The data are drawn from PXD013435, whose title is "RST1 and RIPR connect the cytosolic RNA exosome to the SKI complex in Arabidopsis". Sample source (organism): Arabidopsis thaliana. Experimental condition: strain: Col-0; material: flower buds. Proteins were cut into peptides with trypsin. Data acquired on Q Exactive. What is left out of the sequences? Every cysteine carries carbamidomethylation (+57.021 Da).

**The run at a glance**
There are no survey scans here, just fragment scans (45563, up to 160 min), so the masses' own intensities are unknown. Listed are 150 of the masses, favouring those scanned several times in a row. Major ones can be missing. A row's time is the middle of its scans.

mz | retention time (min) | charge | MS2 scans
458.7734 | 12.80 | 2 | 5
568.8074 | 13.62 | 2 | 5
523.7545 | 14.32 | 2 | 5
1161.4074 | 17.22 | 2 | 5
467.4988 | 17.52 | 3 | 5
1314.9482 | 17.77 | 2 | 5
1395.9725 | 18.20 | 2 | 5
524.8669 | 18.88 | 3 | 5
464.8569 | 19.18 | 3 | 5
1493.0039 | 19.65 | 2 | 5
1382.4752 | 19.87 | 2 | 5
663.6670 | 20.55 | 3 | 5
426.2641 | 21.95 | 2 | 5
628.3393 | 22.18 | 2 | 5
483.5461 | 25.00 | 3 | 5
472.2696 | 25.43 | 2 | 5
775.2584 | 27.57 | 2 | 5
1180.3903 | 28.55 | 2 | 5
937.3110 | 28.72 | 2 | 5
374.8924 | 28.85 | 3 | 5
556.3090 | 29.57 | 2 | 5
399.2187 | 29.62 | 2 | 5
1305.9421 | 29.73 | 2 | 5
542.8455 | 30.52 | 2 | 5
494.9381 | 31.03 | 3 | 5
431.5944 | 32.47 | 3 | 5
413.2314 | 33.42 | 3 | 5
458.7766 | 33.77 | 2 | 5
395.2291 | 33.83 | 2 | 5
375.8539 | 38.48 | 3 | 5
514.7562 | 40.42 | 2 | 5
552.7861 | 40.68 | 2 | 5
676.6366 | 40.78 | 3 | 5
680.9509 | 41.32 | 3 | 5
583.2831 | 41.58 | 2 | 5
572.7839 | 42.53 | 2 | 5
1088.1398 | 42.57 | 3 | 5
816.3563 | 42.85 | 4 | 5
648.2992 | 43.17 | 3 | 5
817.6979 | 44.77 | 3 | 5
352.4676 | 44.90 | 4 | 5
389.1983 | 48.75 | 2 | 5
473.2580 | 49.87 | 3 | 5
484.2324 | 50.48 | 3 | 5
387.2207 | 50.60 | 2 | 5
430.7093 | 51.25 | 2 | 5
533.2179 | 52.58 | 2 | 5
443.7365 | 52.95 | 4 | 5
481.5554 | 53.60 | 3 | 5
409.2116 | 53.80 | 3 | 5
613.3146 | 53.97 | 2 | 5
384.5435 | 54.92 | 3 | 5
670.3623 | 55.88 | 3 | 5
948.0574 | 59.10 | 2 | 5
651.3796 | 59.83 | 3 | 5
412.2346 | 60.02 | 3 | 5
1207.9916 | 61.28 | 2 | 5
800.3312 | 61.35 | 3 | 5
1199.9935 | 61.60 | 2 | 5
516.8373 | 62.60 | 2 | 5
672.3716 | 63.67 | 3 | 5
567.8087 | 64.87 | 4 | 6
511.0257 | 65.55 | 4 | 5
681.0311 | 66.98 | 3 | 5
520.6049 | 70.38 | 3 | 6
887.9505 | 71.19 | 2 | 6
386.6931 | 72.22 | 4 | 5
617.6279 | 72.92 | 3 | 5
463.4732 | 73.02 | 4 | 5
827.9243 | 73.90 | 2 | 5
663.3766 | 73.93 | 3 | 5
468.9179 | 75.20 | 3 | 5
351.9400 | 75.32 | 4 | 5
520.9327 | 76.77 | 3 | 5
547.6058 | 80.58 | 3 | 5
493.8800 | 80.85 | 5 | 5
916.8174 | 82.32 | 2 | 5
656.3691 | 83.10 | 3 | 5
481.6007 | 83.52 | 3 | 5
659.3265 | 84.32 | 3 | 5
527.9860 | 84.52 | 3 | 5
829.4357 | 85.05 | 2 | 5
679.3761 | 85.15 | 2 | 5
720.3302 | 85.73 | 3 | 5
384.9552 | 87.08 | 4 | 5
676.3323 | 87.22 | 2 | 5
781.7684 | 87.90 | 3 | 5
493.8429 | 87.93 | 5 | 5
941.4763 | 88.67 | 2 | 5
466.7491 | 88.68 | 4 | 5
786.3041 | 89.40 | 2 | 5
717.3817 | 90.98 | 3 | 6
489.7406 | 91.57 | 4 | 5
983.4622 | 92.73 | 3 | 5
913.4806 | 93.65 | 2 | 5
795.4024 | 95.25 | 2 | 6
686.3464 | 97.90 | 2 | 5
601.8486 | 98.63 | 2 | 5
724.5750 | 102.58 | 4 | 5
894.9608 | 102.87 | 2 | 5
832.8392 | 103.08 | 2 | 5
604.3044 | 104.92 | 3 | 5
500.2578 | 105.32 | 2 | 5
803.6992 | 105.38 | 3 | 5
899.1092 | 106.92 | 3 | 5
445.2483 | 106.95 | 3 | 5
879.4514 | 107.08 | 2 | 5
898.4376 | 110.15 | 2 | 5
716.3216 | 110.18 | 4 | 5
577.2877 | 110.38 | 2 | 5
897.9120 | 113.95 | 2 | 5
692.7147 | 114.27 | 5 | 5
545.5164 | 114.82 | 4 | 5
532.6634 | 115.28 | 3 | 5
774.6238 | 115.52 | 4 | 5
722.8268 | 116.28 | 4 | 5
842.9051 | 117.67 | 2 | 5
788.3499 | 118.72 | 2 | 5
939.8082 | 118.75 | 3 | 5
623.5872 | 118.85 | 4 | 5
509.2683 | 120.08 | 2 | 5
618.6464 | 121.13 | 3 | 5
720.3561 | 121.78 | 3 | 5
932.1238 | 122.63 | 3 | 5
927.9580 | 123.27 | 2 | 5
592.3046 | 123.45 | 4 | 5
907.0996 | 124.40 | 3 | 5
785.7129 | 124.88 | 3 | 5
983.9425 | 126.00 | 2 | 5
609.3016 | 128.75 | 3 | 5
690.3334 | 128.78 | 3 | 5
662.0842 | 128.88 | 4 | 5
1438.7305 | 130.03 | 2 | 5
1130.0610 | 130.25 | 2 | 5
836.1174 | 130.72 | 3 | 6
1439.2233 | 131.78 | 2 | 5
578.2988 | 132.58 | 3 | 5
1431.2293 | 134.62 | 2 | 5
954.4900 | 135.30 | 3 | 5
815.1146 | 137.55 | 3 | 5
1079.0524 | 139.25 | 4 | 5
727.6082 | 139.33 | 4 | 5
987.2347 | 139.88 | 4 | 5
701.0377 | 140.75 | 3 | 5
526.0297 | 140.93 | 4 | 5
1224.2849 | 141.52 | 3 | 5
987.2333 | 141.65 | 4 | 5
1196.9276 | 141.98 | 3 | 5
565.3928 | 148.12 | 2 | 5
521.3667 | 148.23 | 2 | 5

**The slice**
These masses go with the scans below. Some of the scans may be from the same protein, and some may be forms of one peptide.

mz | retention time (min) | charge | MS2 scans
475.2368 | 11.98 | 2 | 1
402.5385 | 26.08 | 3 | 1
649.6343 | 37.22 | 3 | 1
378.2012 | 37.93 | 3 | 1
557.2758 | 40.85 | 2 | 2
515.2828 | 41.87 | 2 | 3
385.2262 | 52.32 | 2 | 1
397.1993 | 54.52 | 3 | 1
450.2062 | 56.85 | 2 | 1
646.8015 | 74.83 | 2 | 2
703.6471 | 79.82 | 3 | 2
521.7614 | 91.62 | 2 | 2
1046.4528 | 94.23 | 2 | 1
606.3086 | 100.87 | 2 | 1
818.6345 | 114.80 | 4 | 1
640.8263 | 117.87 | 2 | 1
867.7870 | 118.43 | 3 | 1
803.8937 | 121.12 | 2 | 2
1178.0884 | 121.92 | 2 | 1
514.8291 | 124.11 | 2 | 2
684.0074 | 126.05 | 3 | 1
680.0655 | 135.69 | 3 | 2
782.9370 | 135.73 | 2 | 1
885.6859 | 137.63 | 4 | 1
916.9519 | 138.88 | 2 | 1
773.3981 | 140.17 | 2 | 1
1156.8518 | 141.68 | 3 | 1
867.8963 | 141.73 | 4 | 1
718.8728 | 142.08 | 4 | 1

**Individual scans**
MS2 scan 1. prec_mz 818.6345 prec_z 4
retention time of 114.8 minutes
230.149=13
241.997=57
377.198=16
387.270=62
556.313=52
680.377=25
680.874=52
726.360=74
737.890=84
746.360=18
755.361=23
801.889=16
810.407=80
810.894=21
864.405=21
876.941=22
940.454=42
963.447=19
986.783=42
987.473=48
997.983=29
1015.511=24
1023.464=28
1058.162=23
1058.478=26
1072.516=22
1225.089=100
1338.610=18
What each peak is:
- 387.270: y3 +IVR
- 556.313: y10++
- 680.377: y12++ +TF
- 737.890: y13++ +D
- 940.454: y16++ +EEF
- 997.983: y17++ +D
- 746.360: y19+++ +EL
- 1225.089: y21++ +PD
- 1058.162: y28+++
Assignment: VSQADNAHPDELDEEFDTFPTSRPADIVR
How sure: very likely

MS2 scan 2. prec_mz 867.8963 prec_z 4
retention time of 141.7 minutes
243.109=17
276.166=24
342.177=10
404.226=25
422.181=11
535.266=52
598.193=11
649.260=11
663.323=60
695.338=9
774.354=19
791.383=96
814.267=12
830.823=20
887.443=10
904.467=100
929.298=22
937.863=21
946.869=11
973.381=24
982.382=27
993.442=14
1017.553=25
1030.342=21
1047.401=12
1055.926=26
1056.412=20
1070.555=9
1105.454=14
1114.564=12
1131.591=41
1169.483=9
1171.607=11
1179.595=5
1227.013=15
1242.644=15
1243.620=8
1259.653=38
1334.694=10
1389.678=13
What each peak is:
- 276.166: y2 +TR
- 404.226: y3 +Q
- 535.266: y4 +M
- 663.323: y5 +Q
- 791.383: y6 +Q
- 904.467: y7 +L
- 1017.553: y8 +L
- 1131.591: y9 +N
- 1259.653: y10 +Q
- 598.193: b5
- 814.267: b7 +SE
- 929.298: b8 +D
- 1030.342: b9 +T
- 830.823: b15++
- 946.869: b17++ +MT
- 982.382: b18++ +A
- 1055.926: b19++ +F
- 1105.454: b20++ +V
- 1169.483: b21++ +Q
- 774.354: y6-NH3
- 887.443: y7-NH3
- 1114.564: y9-NH3
- 937.863: b17-H2O++
- 973.381: b18-H2O++
- 1047.401: b19-NH3++
- 243.109: int QN
- 342.177: int VQN
Assignment: (ac)-MDGHDSEDTKQSTADMTAFVQNLLQQMQTR
How sure: near certain

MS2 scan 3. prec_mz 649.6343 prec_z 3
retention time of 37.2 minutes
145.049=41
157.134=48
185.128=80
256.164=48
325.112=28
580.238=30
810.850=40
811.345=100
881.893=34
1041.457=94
What each peak is:
- 1041.457: y10
- 810.850: y15++
- 881.893: y17++ +AA
- 185.128: b2 +AL
- 256.164: b3 +A
- 157.134: a2
- 580.238: int PDTEH
Assignment: ALAAPDTEHPNGTEGHDSK
How sure: toss-up

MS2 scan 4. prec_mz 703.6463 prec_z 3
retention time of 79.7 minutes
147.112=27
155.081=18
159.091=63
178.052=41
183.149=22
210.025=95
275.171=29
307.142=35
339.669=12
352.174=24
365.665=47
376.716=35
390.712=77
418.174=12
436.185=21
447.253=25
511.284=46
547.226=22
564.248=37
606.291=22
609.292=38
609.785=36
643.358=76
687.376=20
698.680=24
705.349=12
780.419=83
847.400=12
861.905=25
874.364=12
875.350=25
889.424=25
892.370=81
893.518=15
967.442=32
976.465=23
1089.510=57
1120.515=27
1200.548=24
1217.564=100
What each peak is:
- 147.112: y1 +K
- 307.142: y2 +C
- 436.185: y3 +E
- 606.291: y5 +GI
- 352.174: y6++ +P
- 889.424: y7 +W
- 976.465: y8 +S
- 1120.515: y10 +GS
- 1217.564: y11 +P
- 609.292: y11++
- 564.248: b5
- 892.370: b8 +PCA
- 418.174: y3-H2O
- 1200.548: y11-NH3
- 547.226: b5-NH3
- 874.364: b8-H2O
- 875.350: b8-NH3
- 155.081: int PG
- 159.091: immonium W
Assignment: QSHPNPCAPGSSWPGIECK
How sure: near certain

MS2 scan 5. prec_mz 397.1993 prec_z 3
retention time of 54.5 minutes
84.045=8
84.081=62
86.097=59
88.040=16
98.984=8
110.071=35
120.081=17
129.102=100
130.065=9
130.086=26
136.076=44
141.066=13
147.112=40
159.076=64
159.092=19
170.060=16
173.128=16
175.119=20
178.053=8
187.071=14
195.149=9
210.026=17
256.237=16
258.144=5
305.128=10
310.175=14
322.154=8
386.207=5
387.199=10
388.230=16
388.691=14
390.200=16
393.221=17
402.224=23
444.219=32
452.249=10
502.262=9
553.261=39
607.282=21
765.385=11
What each peak is:
- 147.112: y1 +K
- 310.175: y2 +Y
- 452.249: y4 +AA
- 402.224: y7++ +HTL
- 502.262: y9++ +AE
- 187.071: b2 +DA
- 129.102: y1-H2O
- 130.086: y1-NH3
- 393.221: y7-H2O++
- 88.040: a1
- 159.076: a2
- 84.045: immonium E-H2O
- 84.081: immonium K-NH3
- 86.097: immonium L/I
- 110.071: immonium H
- 136.076: immonium Y
Assignment: DAAEHTLAAYK
How sure: near certain

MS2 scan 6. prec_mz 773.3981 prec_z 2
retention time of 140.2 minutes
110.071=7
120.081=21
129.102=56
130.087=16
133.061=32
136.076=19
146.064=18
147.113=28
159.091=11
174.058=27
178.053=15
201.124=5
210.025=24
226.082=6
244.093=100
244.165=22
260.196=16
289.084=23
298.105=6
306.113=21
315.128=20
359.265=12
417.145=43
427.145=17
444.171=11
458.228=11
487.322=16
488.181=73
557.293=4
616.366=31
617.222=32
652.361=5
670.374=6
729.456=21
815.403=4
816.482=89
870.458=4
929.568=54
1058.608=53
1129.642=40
What each peak is:
- 147.113: y1 +K
- 260.196: y2 +L
- 359.265: y3 +V
- 487.322: y4 +Q
- 616.366: y5 +E
- 729.456: y6 +I
- 816.482: y7 +S
- 929.568: y8 +L
- 1058.608: y9 +E
- 1129.642: y10 +A
- 174.058: b1 +(ac)-M
- 289.084: b2 +D
- 417.145: b3 +Q
- 488.181: b4 +A
- 617.222: b5 +E
- 129.102: y1-H2O
- 130.087: y1-NH3
- 146.064: a1
- 201.124: int LS
- 244.093: int DQ
- 315.128: int DQA
- 444.171: int DQAE
Assignment: (ac)-MDQAELSIEQVLK
How sure: near certain

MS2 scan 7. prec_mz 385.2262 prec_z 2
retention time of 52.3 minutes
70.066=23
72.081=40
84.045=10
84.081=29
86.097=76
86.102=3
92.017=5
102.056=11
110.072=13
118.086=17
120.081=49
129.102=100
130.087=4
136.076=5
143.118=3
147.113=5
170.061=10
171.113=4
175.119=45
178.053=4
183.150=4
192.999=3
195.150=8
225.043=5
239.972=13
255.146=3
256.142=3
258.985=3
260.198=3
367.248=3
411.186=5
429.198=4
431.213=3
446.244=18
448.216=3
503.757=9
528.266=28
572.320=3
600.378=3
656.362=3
What each peak is:
- 118.086: y1 +V
- 431.213: y4 +PSE
- 528.266: y5 +P
- 656.362: y6 +K
- 411.186: int PPSE
- 70.066: immonium P
- 72.081: immonium V
- 84.045: immonium E-H2O
- 84.081: immonium K-NH3
- 86.097: immonium L/I
- 102.056: immonium E
Assignment: LKPPSEV
How sure: likely

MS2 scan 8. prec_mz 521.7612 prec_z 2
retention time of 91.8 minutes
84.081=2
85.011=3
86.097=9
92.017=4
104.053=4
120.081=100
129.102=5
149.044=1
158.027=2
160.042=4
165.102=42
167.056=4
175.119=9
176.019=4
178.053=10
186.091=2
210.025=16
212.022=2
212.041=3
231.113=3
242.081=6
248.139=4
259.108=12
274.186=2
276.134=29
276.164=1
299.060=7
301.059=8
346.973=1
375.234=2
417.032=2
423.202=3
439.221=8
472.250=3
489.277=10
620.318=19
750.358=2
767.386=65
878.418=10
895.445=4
What each peak is:
- 175.119: y1 +R
- 274.186: y2 +V
- 375.234: y3 +T
- 489.277: y4 +N
- 620.318: y5 +M
- 767.386: y6 +F
- 895.445: y7 +Q
- 276.134: b2 +FQ
- 423.202: b3 +F
- 472.250: y4-NH3
- 750.358: y6-NH3
- 878.418: y7-NH3
- 439.221: y7-H2O++
- 259.108: b2-NH3
- 248.139: a2
- 104.053: immonium M
- 120.081: immonium F
Assignment: FQFMNTVR
How sure: near certain

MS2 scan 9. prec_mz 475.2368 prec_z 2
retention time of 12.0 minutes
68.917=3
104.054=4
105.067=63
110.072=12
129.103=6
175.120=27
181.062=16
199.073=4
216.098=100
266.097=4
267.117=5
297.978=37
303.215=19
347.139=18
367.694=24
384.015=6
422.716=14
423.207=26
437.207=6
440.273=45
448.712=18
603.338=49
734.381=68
What each peak is:
- 175.120: y1 +R
- 303.215: y2 +K
- 440.273: y3 +H
- 603.338: y4 +Y
- 734.381: y5 +M
- 367.694: y5++
- 216.098: b2 +SQ
- 347.139: b3 +M
- 423.207: y6-NH3++
- 199.073: b2-NH3
- 104.054: immonium M
- 110.072: immonium H
Assignment: SQMYHKR
How sure: near certain

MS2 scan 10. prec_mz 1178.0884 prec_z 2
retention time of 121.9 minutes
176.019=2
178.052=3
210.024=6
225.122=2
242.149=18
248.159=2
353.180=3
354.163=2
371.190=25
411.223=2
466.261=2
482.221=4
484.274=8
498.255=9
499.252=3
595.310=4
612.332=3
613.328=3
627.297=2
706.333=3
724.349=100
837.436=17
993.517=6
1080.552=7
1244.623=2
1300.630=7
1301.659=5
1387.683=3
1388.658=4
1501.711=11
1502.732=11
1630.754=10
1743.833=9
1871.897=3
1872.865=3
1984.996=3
What each peak is:
- 248.159: y2 +TK
- 411.223: y3 +Y
- 498.255: y4 +S
- 627.297: y5 +E
- 724.349: y6 +P
- 837.436: y7 +I
- 993.517: y9 +GV
- 1080.552: y10 +S
- 1300.630: y12 +GY
- 1387.683: y13 +S
- 1501.711: y14 +N
- 1630.754: y15 +E
- 1743.833: y16 +L
- 1871.897: y17 +Q
- 1984.996: y18 +L
- 242.149: b2 +LQ
- 371.190: b3 +E
- 484.274: b4 +L
- 612.332: b5 +Q
- 706.333: y6-H2O
- 225.122: b2-NH3
- 353.180: b3-H2O
- 354.163: b3-NH3
- 466.261: b4-H2O
- 595.310: b5-NH3
- 499.252: int QELQ
Assignment: LQELQLENSGYSGVIPESYTK
How sure: near certain

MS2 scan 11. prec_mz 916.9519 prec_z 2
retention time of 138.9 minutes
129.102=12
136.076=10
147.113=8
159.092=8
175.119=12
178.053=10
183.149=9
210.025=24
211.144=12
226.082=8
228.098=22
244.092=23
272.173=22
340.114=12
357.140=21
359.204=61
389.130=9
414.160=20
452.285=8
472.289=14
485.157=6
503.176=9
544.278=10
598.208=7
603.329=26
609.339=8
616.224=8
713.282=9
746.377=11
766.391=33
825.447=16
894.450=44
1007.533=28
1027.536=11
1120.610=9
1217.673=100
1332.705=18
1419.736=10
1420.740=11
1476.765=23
What each peak is:
- 175.119: y1 +R
- 272.173: y2 +P
- 359.204: y3 +S
- 472.289: y4 +I
- 603.329: y5 +M
- 766.391: y6 +Y
- 894.450: y7 +Q
- 1007.533: y8 +L
- 1120.610: y9 +L
- 1217.673: y10 +P
- 609.339: y10++
- 1332.705: y11 +D
- 1419.736: y12 +S
- 1476.765: y13 +G
- 228.098: b2 +(ac)-AN
- 357.140: b3 +E
- 414.160: b4 +G
- 616.224: b6 +SD
- 713.282: b7 +P
- 340.114: b3-NH3
- 598.208: b6-H2O
- 183.149: int PL-CO
- 211.144: int PL
- 226.082: int NE-H2O
- 244.092: int NE
- 389.130: int EGSD
- 452.285: int PLLQ
- 136.076: immonium Y
- 1420.740: y12 isotope
Assignment: (ac)-ANEGSDPLLQYMISPR
How sure: very likely

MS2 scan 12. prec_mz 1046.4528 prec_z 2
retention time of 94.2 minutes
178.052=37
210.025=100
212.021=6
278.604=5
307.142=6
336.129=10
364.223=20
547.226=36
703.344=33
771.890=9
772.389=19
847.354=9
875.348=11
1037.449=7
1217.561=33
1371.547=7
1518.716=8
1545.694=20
Against scan 4, the neutral mass is about 17.03 Da lighter. Shared peaks include scan 4's y2 and y11. Moved by the same mass: scan 4's b5 to 547.226, b8 to 875.348.
What each peak is:
- 307.142: y2 +CK
- 703.344: y6
- 1217.561: y11
- 1545.694: y14 +PCA
- 336.129: b3 +(pyro)-QSH
- 547.226: b5 +PN
- 875.348: b8 +PCA
- 1371.547: b13-H2O
- 847.354: a8
- 1037.449: parent-H2O++
Assignment: (pyro)-QSHPNPCAPGSSWPGIECK
How sure: very likely

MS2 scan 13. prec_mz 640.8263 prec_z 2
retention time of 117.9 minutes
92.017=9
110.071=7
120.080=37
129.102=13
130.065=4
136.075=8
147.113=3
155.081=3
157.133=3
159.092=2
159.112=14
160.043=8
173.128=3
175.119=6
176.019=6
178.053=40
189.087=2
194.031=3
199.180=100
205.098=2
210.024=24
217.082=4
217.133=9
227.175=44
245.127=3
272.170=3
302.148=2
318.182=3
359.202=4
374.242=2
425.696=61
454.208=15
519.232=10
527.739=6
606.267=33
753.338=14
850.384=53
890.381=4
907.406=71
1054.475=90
What each peak is:
- 175.119: y1 +R
- 272.170: y2 +P
- 359.202: y3 +S
- 519.232: y4 +C
- 606.267: y5 +S
- 753.338: y6 +F
- 850.384: y7 +P
- 425.696: y7++
- 907.406: y8 +G
- 454.208: y8++
- 1054.475: y9 +F
- 527.739: y9++
- 227.175: b2 +LI
- 374.242: b3 +F
- 890.381: y8-NH3
- 199.180: a2
- 155.081: int GP
- 205.098: int FG
- 217.133: int PF-CO
- 245.127: int PF
- 302.148: int FGP
- 318.182: int IFG
- 120.080: immonium F
Assignment: LIFGPFSCSPR
How sure: near certain

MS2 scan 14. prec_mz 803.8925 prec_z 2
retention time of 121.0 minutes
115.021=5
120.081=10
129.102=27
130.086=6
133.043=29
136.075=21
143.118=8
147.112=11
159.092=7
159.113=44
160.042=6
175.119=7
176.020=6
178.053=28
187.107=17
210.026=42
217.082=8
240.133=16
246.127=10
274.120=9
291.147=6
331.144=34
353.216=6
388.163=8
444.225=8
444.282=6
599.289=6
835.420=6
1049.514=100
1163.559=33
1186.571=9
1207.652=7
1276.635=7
What each peak is:
- 147.112: y1 +K
- 1049.514: y9
- 1163.559: y10 +N
- 1276.635: y11 +L
- 331.144: b3 +GLC
- 444.225: b4 +L
- 129.102: y1-H2O
- 130.086: y1-NH3
- 143.118: a2
- 388.163: int CLN
- 120.081: immonium F
- 133.043: immonium C(cam)
Assignment: GLCLNPEDEFSVVK
How sure: very likely

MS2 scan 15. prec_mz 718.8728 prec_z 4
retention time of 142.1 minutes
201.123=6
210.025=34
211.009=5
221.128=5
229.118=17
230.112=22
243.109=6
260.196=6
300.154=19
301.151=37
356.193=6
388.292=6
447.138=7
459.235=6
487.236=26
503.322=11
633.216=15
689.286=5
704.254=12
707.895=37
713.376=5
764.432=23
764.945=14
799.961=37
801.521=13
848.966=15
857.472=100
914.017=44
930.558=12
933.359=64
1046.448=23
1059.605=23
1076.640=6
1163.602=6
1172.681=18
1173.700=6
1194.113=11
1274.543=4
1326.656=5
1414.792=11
What each peak is:
- 260.196: y2 +IK
- 388.292: y3 +K
- 503.322: y4 +D
- 801.521: y7 +GLK
- 930.558: y8 +E
- 1059.605: y9 +E
- 1172.681: y10 +L
- 1414.792: y12 +NQ
- 707.895: y12++
- 764.432: y13++ +L
- 799.961: y14++ +A
- 857.472: y15++ +D
- 914.017: y16++ +L
- 230.112: b2 +TQ
- 301.151: b3 +A
- 487.236: b4 +W
- 689.286: b6 +SD
- 933.359: b8 +ED
- 1046.448: b9 +L
- 1274.543: b11 +LD
- 848.966: y15-NH3++
- 459.235: a4
- 201.123: int DL-CO
- 229.118: int DL
- 243.109: int NQ
- 300.154: int LDA
- 356.193: int LNQ
- 447.138: int SDED
Assignment: TQAWSDEDLLDALNQLEEGLKDKIK
How sure: near certain

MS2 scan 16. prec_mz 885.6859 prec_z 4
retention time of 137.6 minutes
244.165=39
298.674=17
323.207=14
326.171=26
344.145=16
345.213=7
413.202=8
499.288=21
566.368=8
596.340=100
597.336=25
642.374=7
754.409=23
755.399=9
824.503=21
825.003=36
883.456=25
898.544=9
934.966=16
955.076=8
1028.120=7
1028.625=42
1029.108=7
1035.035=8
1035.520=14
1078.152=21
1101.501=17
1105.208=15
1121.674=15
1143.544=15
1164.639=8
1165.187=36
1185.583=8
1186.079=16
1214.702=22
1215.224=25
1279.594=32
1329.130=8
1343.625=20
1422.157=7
What each peak is:
- 499.288: y5
- 596.340: y6 +P
- 298.674: y6++
- 754.409: y8 +GT
- 883.456: y9 +E
- 934.966: y18++
- 1035.035: y20++ +SI
- 344.145: b3 +IDD
- 1101.501: b10
- 1343.625: b12 +LE
- 1185.583: b21++
- 1279.594: b23++ +MG
- 1329.130: b24++ +V
- 1422.157: b26++ +EG
- 1186.079: b21++ isotope
Assignment: IDDMGGRINELEQSINDLRAEMGVEGTPPPASK
How sure: very likely

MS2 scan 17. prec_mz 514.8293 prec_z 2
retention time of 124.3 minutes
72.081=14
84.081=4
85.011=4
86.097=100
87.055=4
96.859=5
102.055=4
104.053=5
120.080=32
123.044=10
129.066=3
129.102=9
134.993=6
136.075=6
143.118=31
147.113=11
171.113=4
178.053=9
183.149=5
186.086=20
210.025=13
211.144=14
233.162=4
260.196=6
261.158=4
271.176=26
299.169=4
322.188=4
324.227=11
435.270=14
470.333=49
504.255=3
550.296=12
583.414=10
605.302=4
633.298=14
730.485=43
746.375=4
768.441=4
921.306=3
What each peak is:
- 147.113: y1 +K
- 260.196: y2 +I
- 470.333: y4 +PI
- 583.414: y5 +L
- 730.485: y6 +F
- 129.066: b2 +AG
- 186.086: b3 +G
- 299.169: b4 +I
- 129.102: y1-H2O
- 271.176: a4
- 143.118: int GI-CO
- 171.113: int GI
- 183.149: int LP-CO
- 211.144: int LP
- 233.162: int IF-CO
- 261.158: int IF
- 324.227: int LPI
- 84.081: immonium K-NH3
- 86.097: immonium L/I
- 120.080: immonium F
Assignment: AGGIFLPIIK
How sure: near certain
Likely also present: ARFEELNMDLFR [z=3] - y2 322.188, y3 435.270, b4 504.255, y4 550.296, b5 633.298

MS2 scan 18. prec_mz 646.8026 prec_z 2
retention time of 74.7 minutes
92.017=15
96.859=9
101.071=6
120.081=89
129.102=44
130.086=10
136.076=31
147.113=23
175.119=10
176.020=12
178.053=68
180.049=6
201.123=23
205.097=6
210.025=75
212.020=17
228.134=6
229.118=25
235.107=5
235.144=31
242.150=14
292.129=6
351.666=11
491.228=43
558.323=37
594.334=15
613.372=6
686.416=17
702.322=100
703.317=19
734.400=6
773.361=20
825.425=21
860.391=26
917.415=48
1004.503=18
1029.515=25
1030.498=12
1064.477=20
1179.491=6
What each peak is:
- 147.113: y1 +K
- 491.228: y4 +PSC
- 702.322: y6 +PN
- 351.666: y6++
- 773.361: y7 +A
- 860.391: y8 +S
- 917.415: y9 +G
- 1064.477: y10 +F
- 229.118: b2 +LD
- 129.102: y1-H2O
- 130.086: y1-NH3
- 201.123: a2
- 205.097: int FG
- 292.129: int FGS
- 120.081: immonium F
Assignment: LDFGSAPNPSCK
How sure: near certain

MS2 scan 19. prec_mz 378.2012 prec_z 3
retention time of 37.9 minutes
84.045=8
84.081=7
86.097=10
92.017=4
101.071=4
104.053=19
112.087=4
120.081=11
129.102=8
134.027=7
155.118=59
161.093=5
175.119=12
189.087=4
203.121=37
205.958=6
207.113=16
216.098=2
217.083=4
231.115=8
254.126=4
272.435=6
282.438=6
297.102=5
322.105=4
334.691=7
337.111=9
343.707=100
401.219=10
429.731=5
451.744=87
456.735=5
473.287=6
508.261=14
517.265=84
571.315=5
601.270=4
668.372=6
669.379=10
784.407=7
What each peak is:
- 175.119: y1 +R
- 473.287: y4 +LNA
- 343.707: y6++ +GR
- 401.219: y7++ +D
- 451.744: y8++ +T
- 517.265: y9++ +M
- 231.115: b2 +VM
- 669.379: y6-NH3
- 784.407: y7-NH3
- 508.261: y9-H2O++
- 203.121: a2
- 189.087: int TD-CO
- 217.083: int TD
- 86.097: immonium L/I
- 104.053: immonium M
- 112.087: immonium R-NH3
Assignment: VMTDGRLNAR
How sure: near certain

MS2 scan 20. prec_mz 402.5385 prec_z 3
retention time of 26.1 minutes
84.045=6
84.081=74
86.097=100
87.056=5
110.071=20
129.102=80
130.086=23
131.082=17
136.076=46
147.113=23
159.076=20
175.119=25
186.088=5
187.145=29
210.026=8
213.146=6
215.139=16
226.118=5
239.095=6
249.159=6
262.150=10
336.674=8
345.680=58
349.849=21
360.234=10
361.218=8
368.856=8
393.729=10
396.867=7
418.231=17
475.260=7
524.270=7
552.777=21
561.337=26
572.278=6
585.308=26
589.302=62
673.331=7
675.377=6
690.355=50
What each peak is:
- 175.119: y1 +R
- 262.150: y2 +S
- 361.218: y3 +V
- 585.308: y5 +SH
- 418.231: y7++ +HL
- 524.270: y9++ +PD
- 349.849: y9+++
- 552.777: y10++ +G
- 368.856: y10+++
- 159.076: b2 +TG
- 131.082: a2
- 396.867: parent-NH3+++
- 86.097: immonium L/I
- 110.071: immonium H
Assignment: TGPDHLSHVSR
How sure: near certain

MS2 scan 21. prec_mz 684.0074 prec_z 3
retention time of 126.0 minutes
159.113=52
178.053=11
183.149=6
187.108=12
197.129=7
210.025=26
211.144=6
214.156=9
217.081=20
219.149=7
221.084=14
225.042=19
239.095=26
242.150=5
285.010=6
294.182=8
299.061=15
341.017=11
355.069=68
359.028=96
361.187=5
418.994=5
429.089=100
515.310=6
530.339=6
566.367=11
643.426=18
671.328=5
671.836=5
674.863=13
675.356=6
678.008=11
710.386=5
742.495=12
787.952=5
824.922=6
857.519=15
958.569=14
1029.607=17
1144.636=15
What each peak is:
- 530.339: y4
- 643.426: y5 +L
- 742.495: y6 +V
- 857.519: y7 +D
- 958.569: y8 +T
- 1029.607: y9 +A
- 515.310: y9++
- 1144.636: y10 +D
- 674.863: y12++ +GF
- 710.386: y13++ +A
- 824.922: y15++ +DN
- 242.150: b2 +QL
- 214.156: a2
- 678.008: parent-H2O+++
Assignment: QLCDNAGFDATDVLNKLR
How sure: near certain

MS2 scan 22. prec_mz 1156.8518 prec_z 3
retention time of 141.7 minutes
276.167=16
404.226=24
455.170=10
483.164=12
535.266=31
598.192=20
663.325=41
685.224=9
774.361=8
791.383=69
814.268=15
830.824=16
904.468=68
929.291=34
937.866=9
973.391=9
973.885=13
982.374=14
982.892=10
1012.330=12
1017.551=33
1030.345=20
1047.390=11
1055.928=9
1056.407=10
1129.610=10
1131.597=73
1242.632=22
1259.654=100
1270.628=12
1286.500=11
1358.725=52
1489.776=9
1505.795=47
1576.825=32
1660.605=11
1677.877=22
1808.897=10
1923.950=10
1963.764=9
The same neutral mass as scan 2, in a different charge state and at about the same time. The peaks in common include scan 2's y3, y4, y5, y6, y7, y8, y9 and y10.
What each peak is:
- 276.167: y2 +TR
- 404.226: y3 +Q
- 535.266: y4 +M
- 663.325: y5 +Q
- 791.383: y6 +Q
- 904.468: y7 +L
- 1017.551: y8 +L
- 1131.597: y9 +N
- 1259.654: y10 +Q
- 1358.725: y11 +V
- 1505.795: y12 +F
- 1576.825: y13 +A
- 1677.877: y14 +T
- 1808.897: y15 +M
- 1923.950: y16 +D
- 1270.628: y22++
- 483.164: b4
- 598.192: b5 +D
- 685.224: b6 +S
- 814.268: b7 +E
- 929.291: b8 +D
- 1030.345: b9 +T
- 1286.500: b11 +KQ
- 830.824: b15++
- 1963.764: b18 +MTA
- 1055.928: b19++ +F
- 774.361: y6-NH3
- 1242.632: y10-NH3
- 1012.330: b9-H2O
- 937.866: b17-H2O++
- 973.391: b18-H2O++
- 973.885: b18-NH3++
- 455.170: a4
Assignment: (ac)-MDGHDSEDTKQSTADMTAFVQNLLQQMQTR
How sure: near certain

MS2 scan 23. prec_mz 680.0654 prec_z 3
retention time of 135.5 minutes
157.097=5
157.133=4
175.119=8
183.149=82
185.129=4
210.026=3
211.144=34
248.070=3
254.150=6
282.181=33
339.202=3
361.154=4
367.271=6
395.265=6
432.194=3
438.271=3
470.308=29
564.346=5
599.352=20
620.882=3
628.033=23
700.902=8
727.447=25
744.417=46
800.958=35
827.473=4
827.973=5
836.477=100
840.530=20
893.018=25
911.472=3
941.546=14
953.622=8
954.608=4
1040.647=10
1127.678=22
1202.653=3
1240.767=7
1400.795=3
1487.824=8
What each peak is:
- 175.119: y1 +R
- 470.308: y4 +PVV
- 599.352: y5 +E
- 727.447: y6 +K
- 840.530: y7 +L
- 953.622: y8 +L
- 1040.647: y9 +S
- 1127.678: y10 +S
- 564.346: y10++
- 1240.767: y11 +L
- 620.882: y11++
- 1400.795: y12 +C
- 700.902: y12++
- 1487.824: y13 +S
- 744.417: y13++
- 800.958: y14++ +I
- 836.477: y15++ +A
- 893.018: y16++ +I
- 941.546: y17++ +P
- 628.033: y17+++
- 157.097: b2 +GV
- 254.150: b3 +P
- 438.271: b5 +IA
- 827.473: y15-H2O++
- 157.133: int IA-CO
- 183.149: int PI-CO
- 185.129: int IA
- 211.144: int PI
- 248.070: int SC
- 282.181: int PIA
- 361.154: int ISC
- 395.265: int PIAI
- 432.194: int AISC
- 827.973: y15-H2O++ isotope
Assignment: GVPIAISCLSSLLKEPVVR
How sure: near certain

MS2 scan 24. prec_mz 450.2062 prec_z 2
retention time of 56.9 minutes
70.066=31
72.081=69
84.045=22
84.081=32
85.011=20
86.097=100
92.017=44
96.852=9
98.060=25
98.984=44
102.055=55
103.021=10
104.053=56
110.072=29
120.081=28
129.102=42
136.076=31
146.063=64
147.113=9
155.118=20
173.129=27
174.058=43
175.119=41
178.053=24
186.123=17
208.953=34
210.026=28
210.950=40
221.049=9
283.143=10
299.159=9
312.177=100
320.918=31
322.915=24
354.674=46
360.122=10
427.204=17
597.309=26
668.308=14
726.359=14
What each peak is:
- 175.119: y1 +R
- 312.177: y2 +H
- 427.204: y3 +D
- 597.309: y5 +GI
- 299.159: y5++
- 726.359: y6 +E
- 174.058: b1 +(ac)-M
- 360.122: b3 +EG
- 354.674: y6-H2O++
- 146.063: a1
- 84.045: immonium E-H2O
- 86.097: immonium L/I
- 102.055: immonium E
- 104.053: immonium M
- 110.072: immonium H
Assignment: (ac)-MEGIDHR
How sure: near certain

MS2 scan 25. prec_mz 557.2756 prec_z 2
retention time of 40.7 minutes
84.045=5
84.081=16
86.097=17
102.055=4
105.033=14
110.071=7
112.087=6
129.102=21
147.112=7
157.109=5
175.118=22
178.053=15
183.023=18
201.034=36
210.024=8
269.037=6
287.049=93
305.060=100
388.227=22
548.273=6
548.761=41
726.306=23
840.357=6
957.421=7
What each peak is:
- 175.118: y1 +R
- 388.227: y3 +NV
- 726.306: b6
- 840.357: b7 +N
- 157.109: y1-H2O
- 548.273: parent-H2O++
- 548.761: parent-NH3++
- 112.087: immonium R-NH3
Assignment: RFYSGDNVR
How sure: very likely

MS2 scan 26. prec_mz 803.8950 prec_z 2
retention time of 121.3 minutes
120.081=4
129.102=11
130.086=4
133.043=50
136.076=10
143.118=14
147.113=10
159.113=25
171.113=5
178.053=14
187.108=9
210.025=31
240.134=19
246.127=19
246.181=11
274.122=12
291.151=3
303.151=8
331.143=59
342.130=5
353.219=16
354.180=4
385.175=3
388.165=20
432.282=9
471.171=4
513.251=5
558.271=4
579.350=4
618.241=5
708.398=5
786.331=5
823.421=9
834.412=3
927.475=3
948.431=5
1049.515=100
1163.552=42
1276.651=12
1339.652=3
Same precursor as scan 14 and at about the same time. The peaks in common include scan 14's b3, y1, y9, y10 and y11.
What each peak is:
- 147.113: y1 +K
- 246.181: y2 +V
- 432.282: y4 +SV
- 579.350: y5 +F
- 708.398: y6 +E
- 823.421: y7 +D
- 1049.515: y9 +PE
- 1163.552: y10 +N
- 1276.651: y11 +L
- 171.113: b2 +GL
- 331.143: b3 +C
- 558.271: b5 +LN
- 129.102: y1-H2O
- 130.086: y1-NH3
- 143.118: a2
- 303.151: a3
- 159.113: int SV-CO
- 187.108: int SV
- 246.127: int LC-CO
- 274.122: int LC
- 342.130: int PED
- 388.165: int CLN
- 471.171: int PEDE
- 618.241: int PEDEF
- 120.081: immonium F
- 133.043: immonium C(cam)
Assignment: GLCLNPEDEFSVVK
How sure: near certain

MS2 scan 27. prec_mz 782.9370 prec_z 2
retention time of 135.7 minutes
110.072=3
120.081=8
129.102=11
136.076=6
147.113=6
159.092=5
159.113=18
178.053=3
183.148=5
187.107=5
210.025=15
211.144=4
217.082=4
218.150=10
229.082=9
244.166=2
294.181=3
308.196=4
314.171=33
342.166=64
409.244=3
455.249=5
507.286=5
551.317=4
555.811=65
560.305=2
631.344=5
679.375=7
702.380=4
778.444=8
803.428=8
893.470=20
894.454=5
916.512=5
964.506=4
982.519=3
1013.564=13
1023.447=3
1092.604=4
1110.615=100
What each peak is:
- 147.113: y1 +K
- 218.150: y2 +A
- 560.305: y5 +QVD
- 631.344: y6 +A
- 702.380: y7 +A
- 803.428: y8 +T
- 916.512: y9 +L
- 1013.564: y10 +P
- 507.286: y10++
- 1110.615: y11 +P
- 555.811: y11++
- 229.082: b2 +(ac)-AD
- 342.166: b3 +L
- 455.249: b4 +L
- 129.102: y1-H2O
- 1092.604: y11-H2O
- 314.171: a3
- 183.148: int LP-CO
- 211.144: int LP
- 308.196: int LPP
- 409.244: int PPLT
- 551.317: int PPLTAA
Assignment: (ac)-ADLLPPLTAAQVDAK
How sure: near certain

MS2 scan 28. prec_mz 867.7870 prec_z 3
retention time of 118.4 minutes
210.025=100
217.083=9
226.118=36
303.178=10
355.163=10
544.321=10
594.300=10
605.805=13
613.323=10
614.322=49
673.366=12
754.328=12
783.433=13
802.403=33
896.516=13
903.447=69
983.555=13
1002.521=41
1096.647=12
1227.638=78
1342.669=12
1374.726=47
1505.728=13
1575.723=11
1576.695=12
What each peak is:
- 303.178: y2 +QR
- 544.321: y4 +QI
- 673.366: y5 +E
- 802.403: y6 +E
- 903.447: y7 +T
- 1002.521: y8 +V
- 1227.638: y10 +PQ
- 614.322: y10++
- 1342.669: y11 +D
- 1505.728: y12 +Y
- 783.433: b8
- 896.516: b9 +I
- 983.555: b10 +S
- 1096.647: b11 +I
- 1374.726: b13 +YD
- 605.805: y10-NH3++
- 226.118: int PQ
Assignment: GLLGDKAQISIYDPQVTEEQIQR
How sure: near certain

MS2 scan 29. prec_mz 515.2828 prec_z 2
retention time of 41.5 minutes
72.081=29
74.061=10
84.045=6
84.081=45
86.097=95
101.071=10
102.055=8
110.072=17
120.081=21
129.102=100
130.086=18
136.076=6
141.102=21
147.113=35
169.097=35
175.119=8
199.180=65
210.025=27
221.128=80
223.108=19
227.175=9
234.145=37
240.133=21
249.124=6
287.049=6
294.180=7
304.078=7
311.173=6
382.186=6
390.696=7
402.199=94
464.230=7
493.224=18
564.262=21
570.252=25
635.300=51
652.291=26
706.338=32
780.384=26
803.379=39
What each peak is:
- 147.113: y1 +K
- 234.145: y2 +S
- 493.224: y5 +SGD
- 564.262: y6 +A
- 635.300: y7 +A
- 706.338: y8 +A
- 402.199: y9++ +P
- 227.175: b2 +LI
- 129.102: y1-H2O
- 130.086: y1-NH3
- 199.180: a2
- 141.102: int PA-CO
- 169.097: int PA
- 240.133: int PAA
- 311.173: int PAAA
- 84.081: immonium K-NH3
- 86.097: immonium L/I
Assignment: LIPAAASGDSK
How sure: near certain

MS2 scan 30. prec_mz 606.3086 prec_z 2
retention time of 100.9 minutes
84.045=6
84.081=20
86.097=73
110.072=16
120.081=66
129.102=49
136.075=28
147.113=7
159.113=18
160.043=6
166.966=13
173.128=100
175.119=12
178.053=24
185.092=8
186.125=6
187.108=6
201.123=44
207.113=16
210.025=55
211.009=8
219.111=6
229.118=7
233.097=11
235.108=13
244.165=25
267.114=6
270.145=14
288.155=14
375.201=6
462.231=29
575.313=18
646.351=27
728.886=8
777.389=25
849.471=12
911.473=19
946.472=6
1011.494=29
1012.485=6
What each peak is:
- 147.113: y1 +K
- 375.201: y3 +NN
- 462.231: y4 +S
- 575.313: y5 +L
- 646.351: y6 +A
- 777.389: y7 +M
- 1011.494: y9 +SF
- 201.123: b2 +SL
- 288.155: b3 +S
- 129.102: y1-H2O
- 270.145: b3-H2O
- 173.128: a2
- 207.113: int SF-CO
- 235.108: int SF
- 84.081: immonium K-NH3
- 86.097: immonium L/I
- 120.081: immonium F
Assignment: SLSFMALSNNK
How sure: near certain

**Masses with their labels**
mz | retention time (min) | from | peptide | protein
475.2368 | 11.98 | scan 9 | SQMYHKR | RPL6A (or a close relative)
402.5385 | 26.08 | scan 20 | TGPDHLSHVSR | RLP29
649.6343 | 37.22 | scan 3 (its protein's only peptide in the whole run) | ALAAPDTEHPNGTEGHDSK (uncertain) | PXG3, if the peptide is right (rests on one peptide)
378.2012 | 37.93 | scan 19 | VMTDGRLNAR | TOM40-1
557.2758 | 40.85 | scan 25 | RFYSGDNVR | OEP24B
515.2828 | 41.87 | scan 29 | LIPAAASGDSK | GRF2
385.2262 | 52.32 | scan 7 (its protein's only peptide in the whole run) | LKPPSEV (uncertain) | Coatomer subunit zeta (A0A7G2DVM6), if the peptide is right (rests on one peptide)
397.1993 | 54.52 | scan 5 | DAAEHTLAAYK | GRF2
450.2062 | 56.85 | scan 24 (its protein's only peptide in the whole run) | (ac)-MEGIDHR | soluble epoxide hydrolase (A0A178VGW9) (rests on one peptide)
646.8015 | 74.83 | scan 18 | LDFGSAPNPSCK | RLP29
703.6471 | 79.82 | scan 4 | QSHPNPCAPGSSWPGIECK | RLP29
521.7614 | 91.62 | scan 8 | FQFMNTVR | OEP24B
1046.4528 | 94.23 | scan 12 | (pyro)-QSHPNPCAPGSSWPGIECK | RLP29
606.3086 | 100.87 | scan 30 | SLSFMALSNNK | RLP29
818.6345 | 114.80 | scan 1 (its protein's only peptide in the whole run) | VSQADNAHPDELDEEFDTFPTSRPADIVR | MCTP6 (rests on one peptide)
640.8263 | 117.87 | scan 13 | LIFGPFSCSPR | TPK3
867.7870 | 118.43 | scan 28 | GLLGDKAQISIYDPQVTEEQIQR | UGD4
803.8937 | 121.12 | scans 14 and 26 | GLCLNPEDEFSVVK | RLP29
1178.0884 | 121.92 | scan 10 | LQELQLENSGYSGVIPESYTK | RLP29
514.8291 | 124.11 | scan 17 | AGGIFLPIIK | DIT2-1
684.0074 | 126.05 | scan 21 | QLCDNAGFDATDVLNKLR | CCT7
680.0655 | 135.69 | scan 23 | GVPIAISCLSSLLKEPVVR | VHA-H
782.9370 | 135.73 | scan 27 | (ac)-ADLLPPLTAAQVDAK | TOM40-1
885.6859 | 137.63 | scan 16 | IDDMGGRINELEQSINDLRAEMGVEGTPPPASK | HSBP
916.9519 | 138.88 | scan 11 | (ac)-ANEGSDPLLQYMISPR | TPK3
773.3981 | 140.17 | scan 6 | (ac)-MDQAELSIEQVLK | VHA-H
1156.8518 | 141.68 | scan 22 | (ac)-MDGHDSEDTKQSTADMTAFVQNLLQQMQTR | HSBP
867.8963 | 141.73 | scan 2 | (ac)-MDGHDSEDTKQSTADMTAFVQNLLQQMQTR | HSBP
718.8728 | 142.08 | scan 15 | TQAWSDEDLLDALNQLEEGLKDKIK | VHA-H

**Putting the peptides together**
- Scans 2, 16 and 22: 2 peptides of Heat shock factor-binding protein (HSBP, Q8GW48). These scans cover residues 1-30 and 42-74 of its 86 residues.
- Scans 4, 10, 12, 14, 18, 20, 26 and 30: 6 peptides of Receptor like protein 29 (RLP29, Q9SJH6). These scans cover residues 58-99, 262-272, 311-331 and 394-407 of its 462 residues.
- Scans 5 and 29: 2 peptides of 14-3-3-like protein GF14 omega (GRF2, Q01525). These scans cover residues 111-121 and 146-156 of its 259 residues.
- Scans 6, 15 and 23: 3 peptides of V-type proton ATPase subunit H (VHA-H, Q9LX65). These scans cover residues 1-13, 171-189 and 293-317 of its 441 residues.
- Scans 8 and 25: 2 peptides of Outer envelope pore protein 24B, chloroplastic (OEP24B, Q8H0Y1). These scans cover residues 72-79 and 155-163 of its 213 residues.
- Scans 11 and 13: 2 peptides of Two-pore potassium channel 3 (TPK3, Q9SVV6). These scans cover residues 2-17 and 49-59 of its 436 residues.
- Scans 19 and 27: 2 peptides of Mitochondrial import receptor subunit TOM40-1 (TOM40-1, Q9LHE5). These scans cover residues 2-16 and 111-120 of its 309 residues.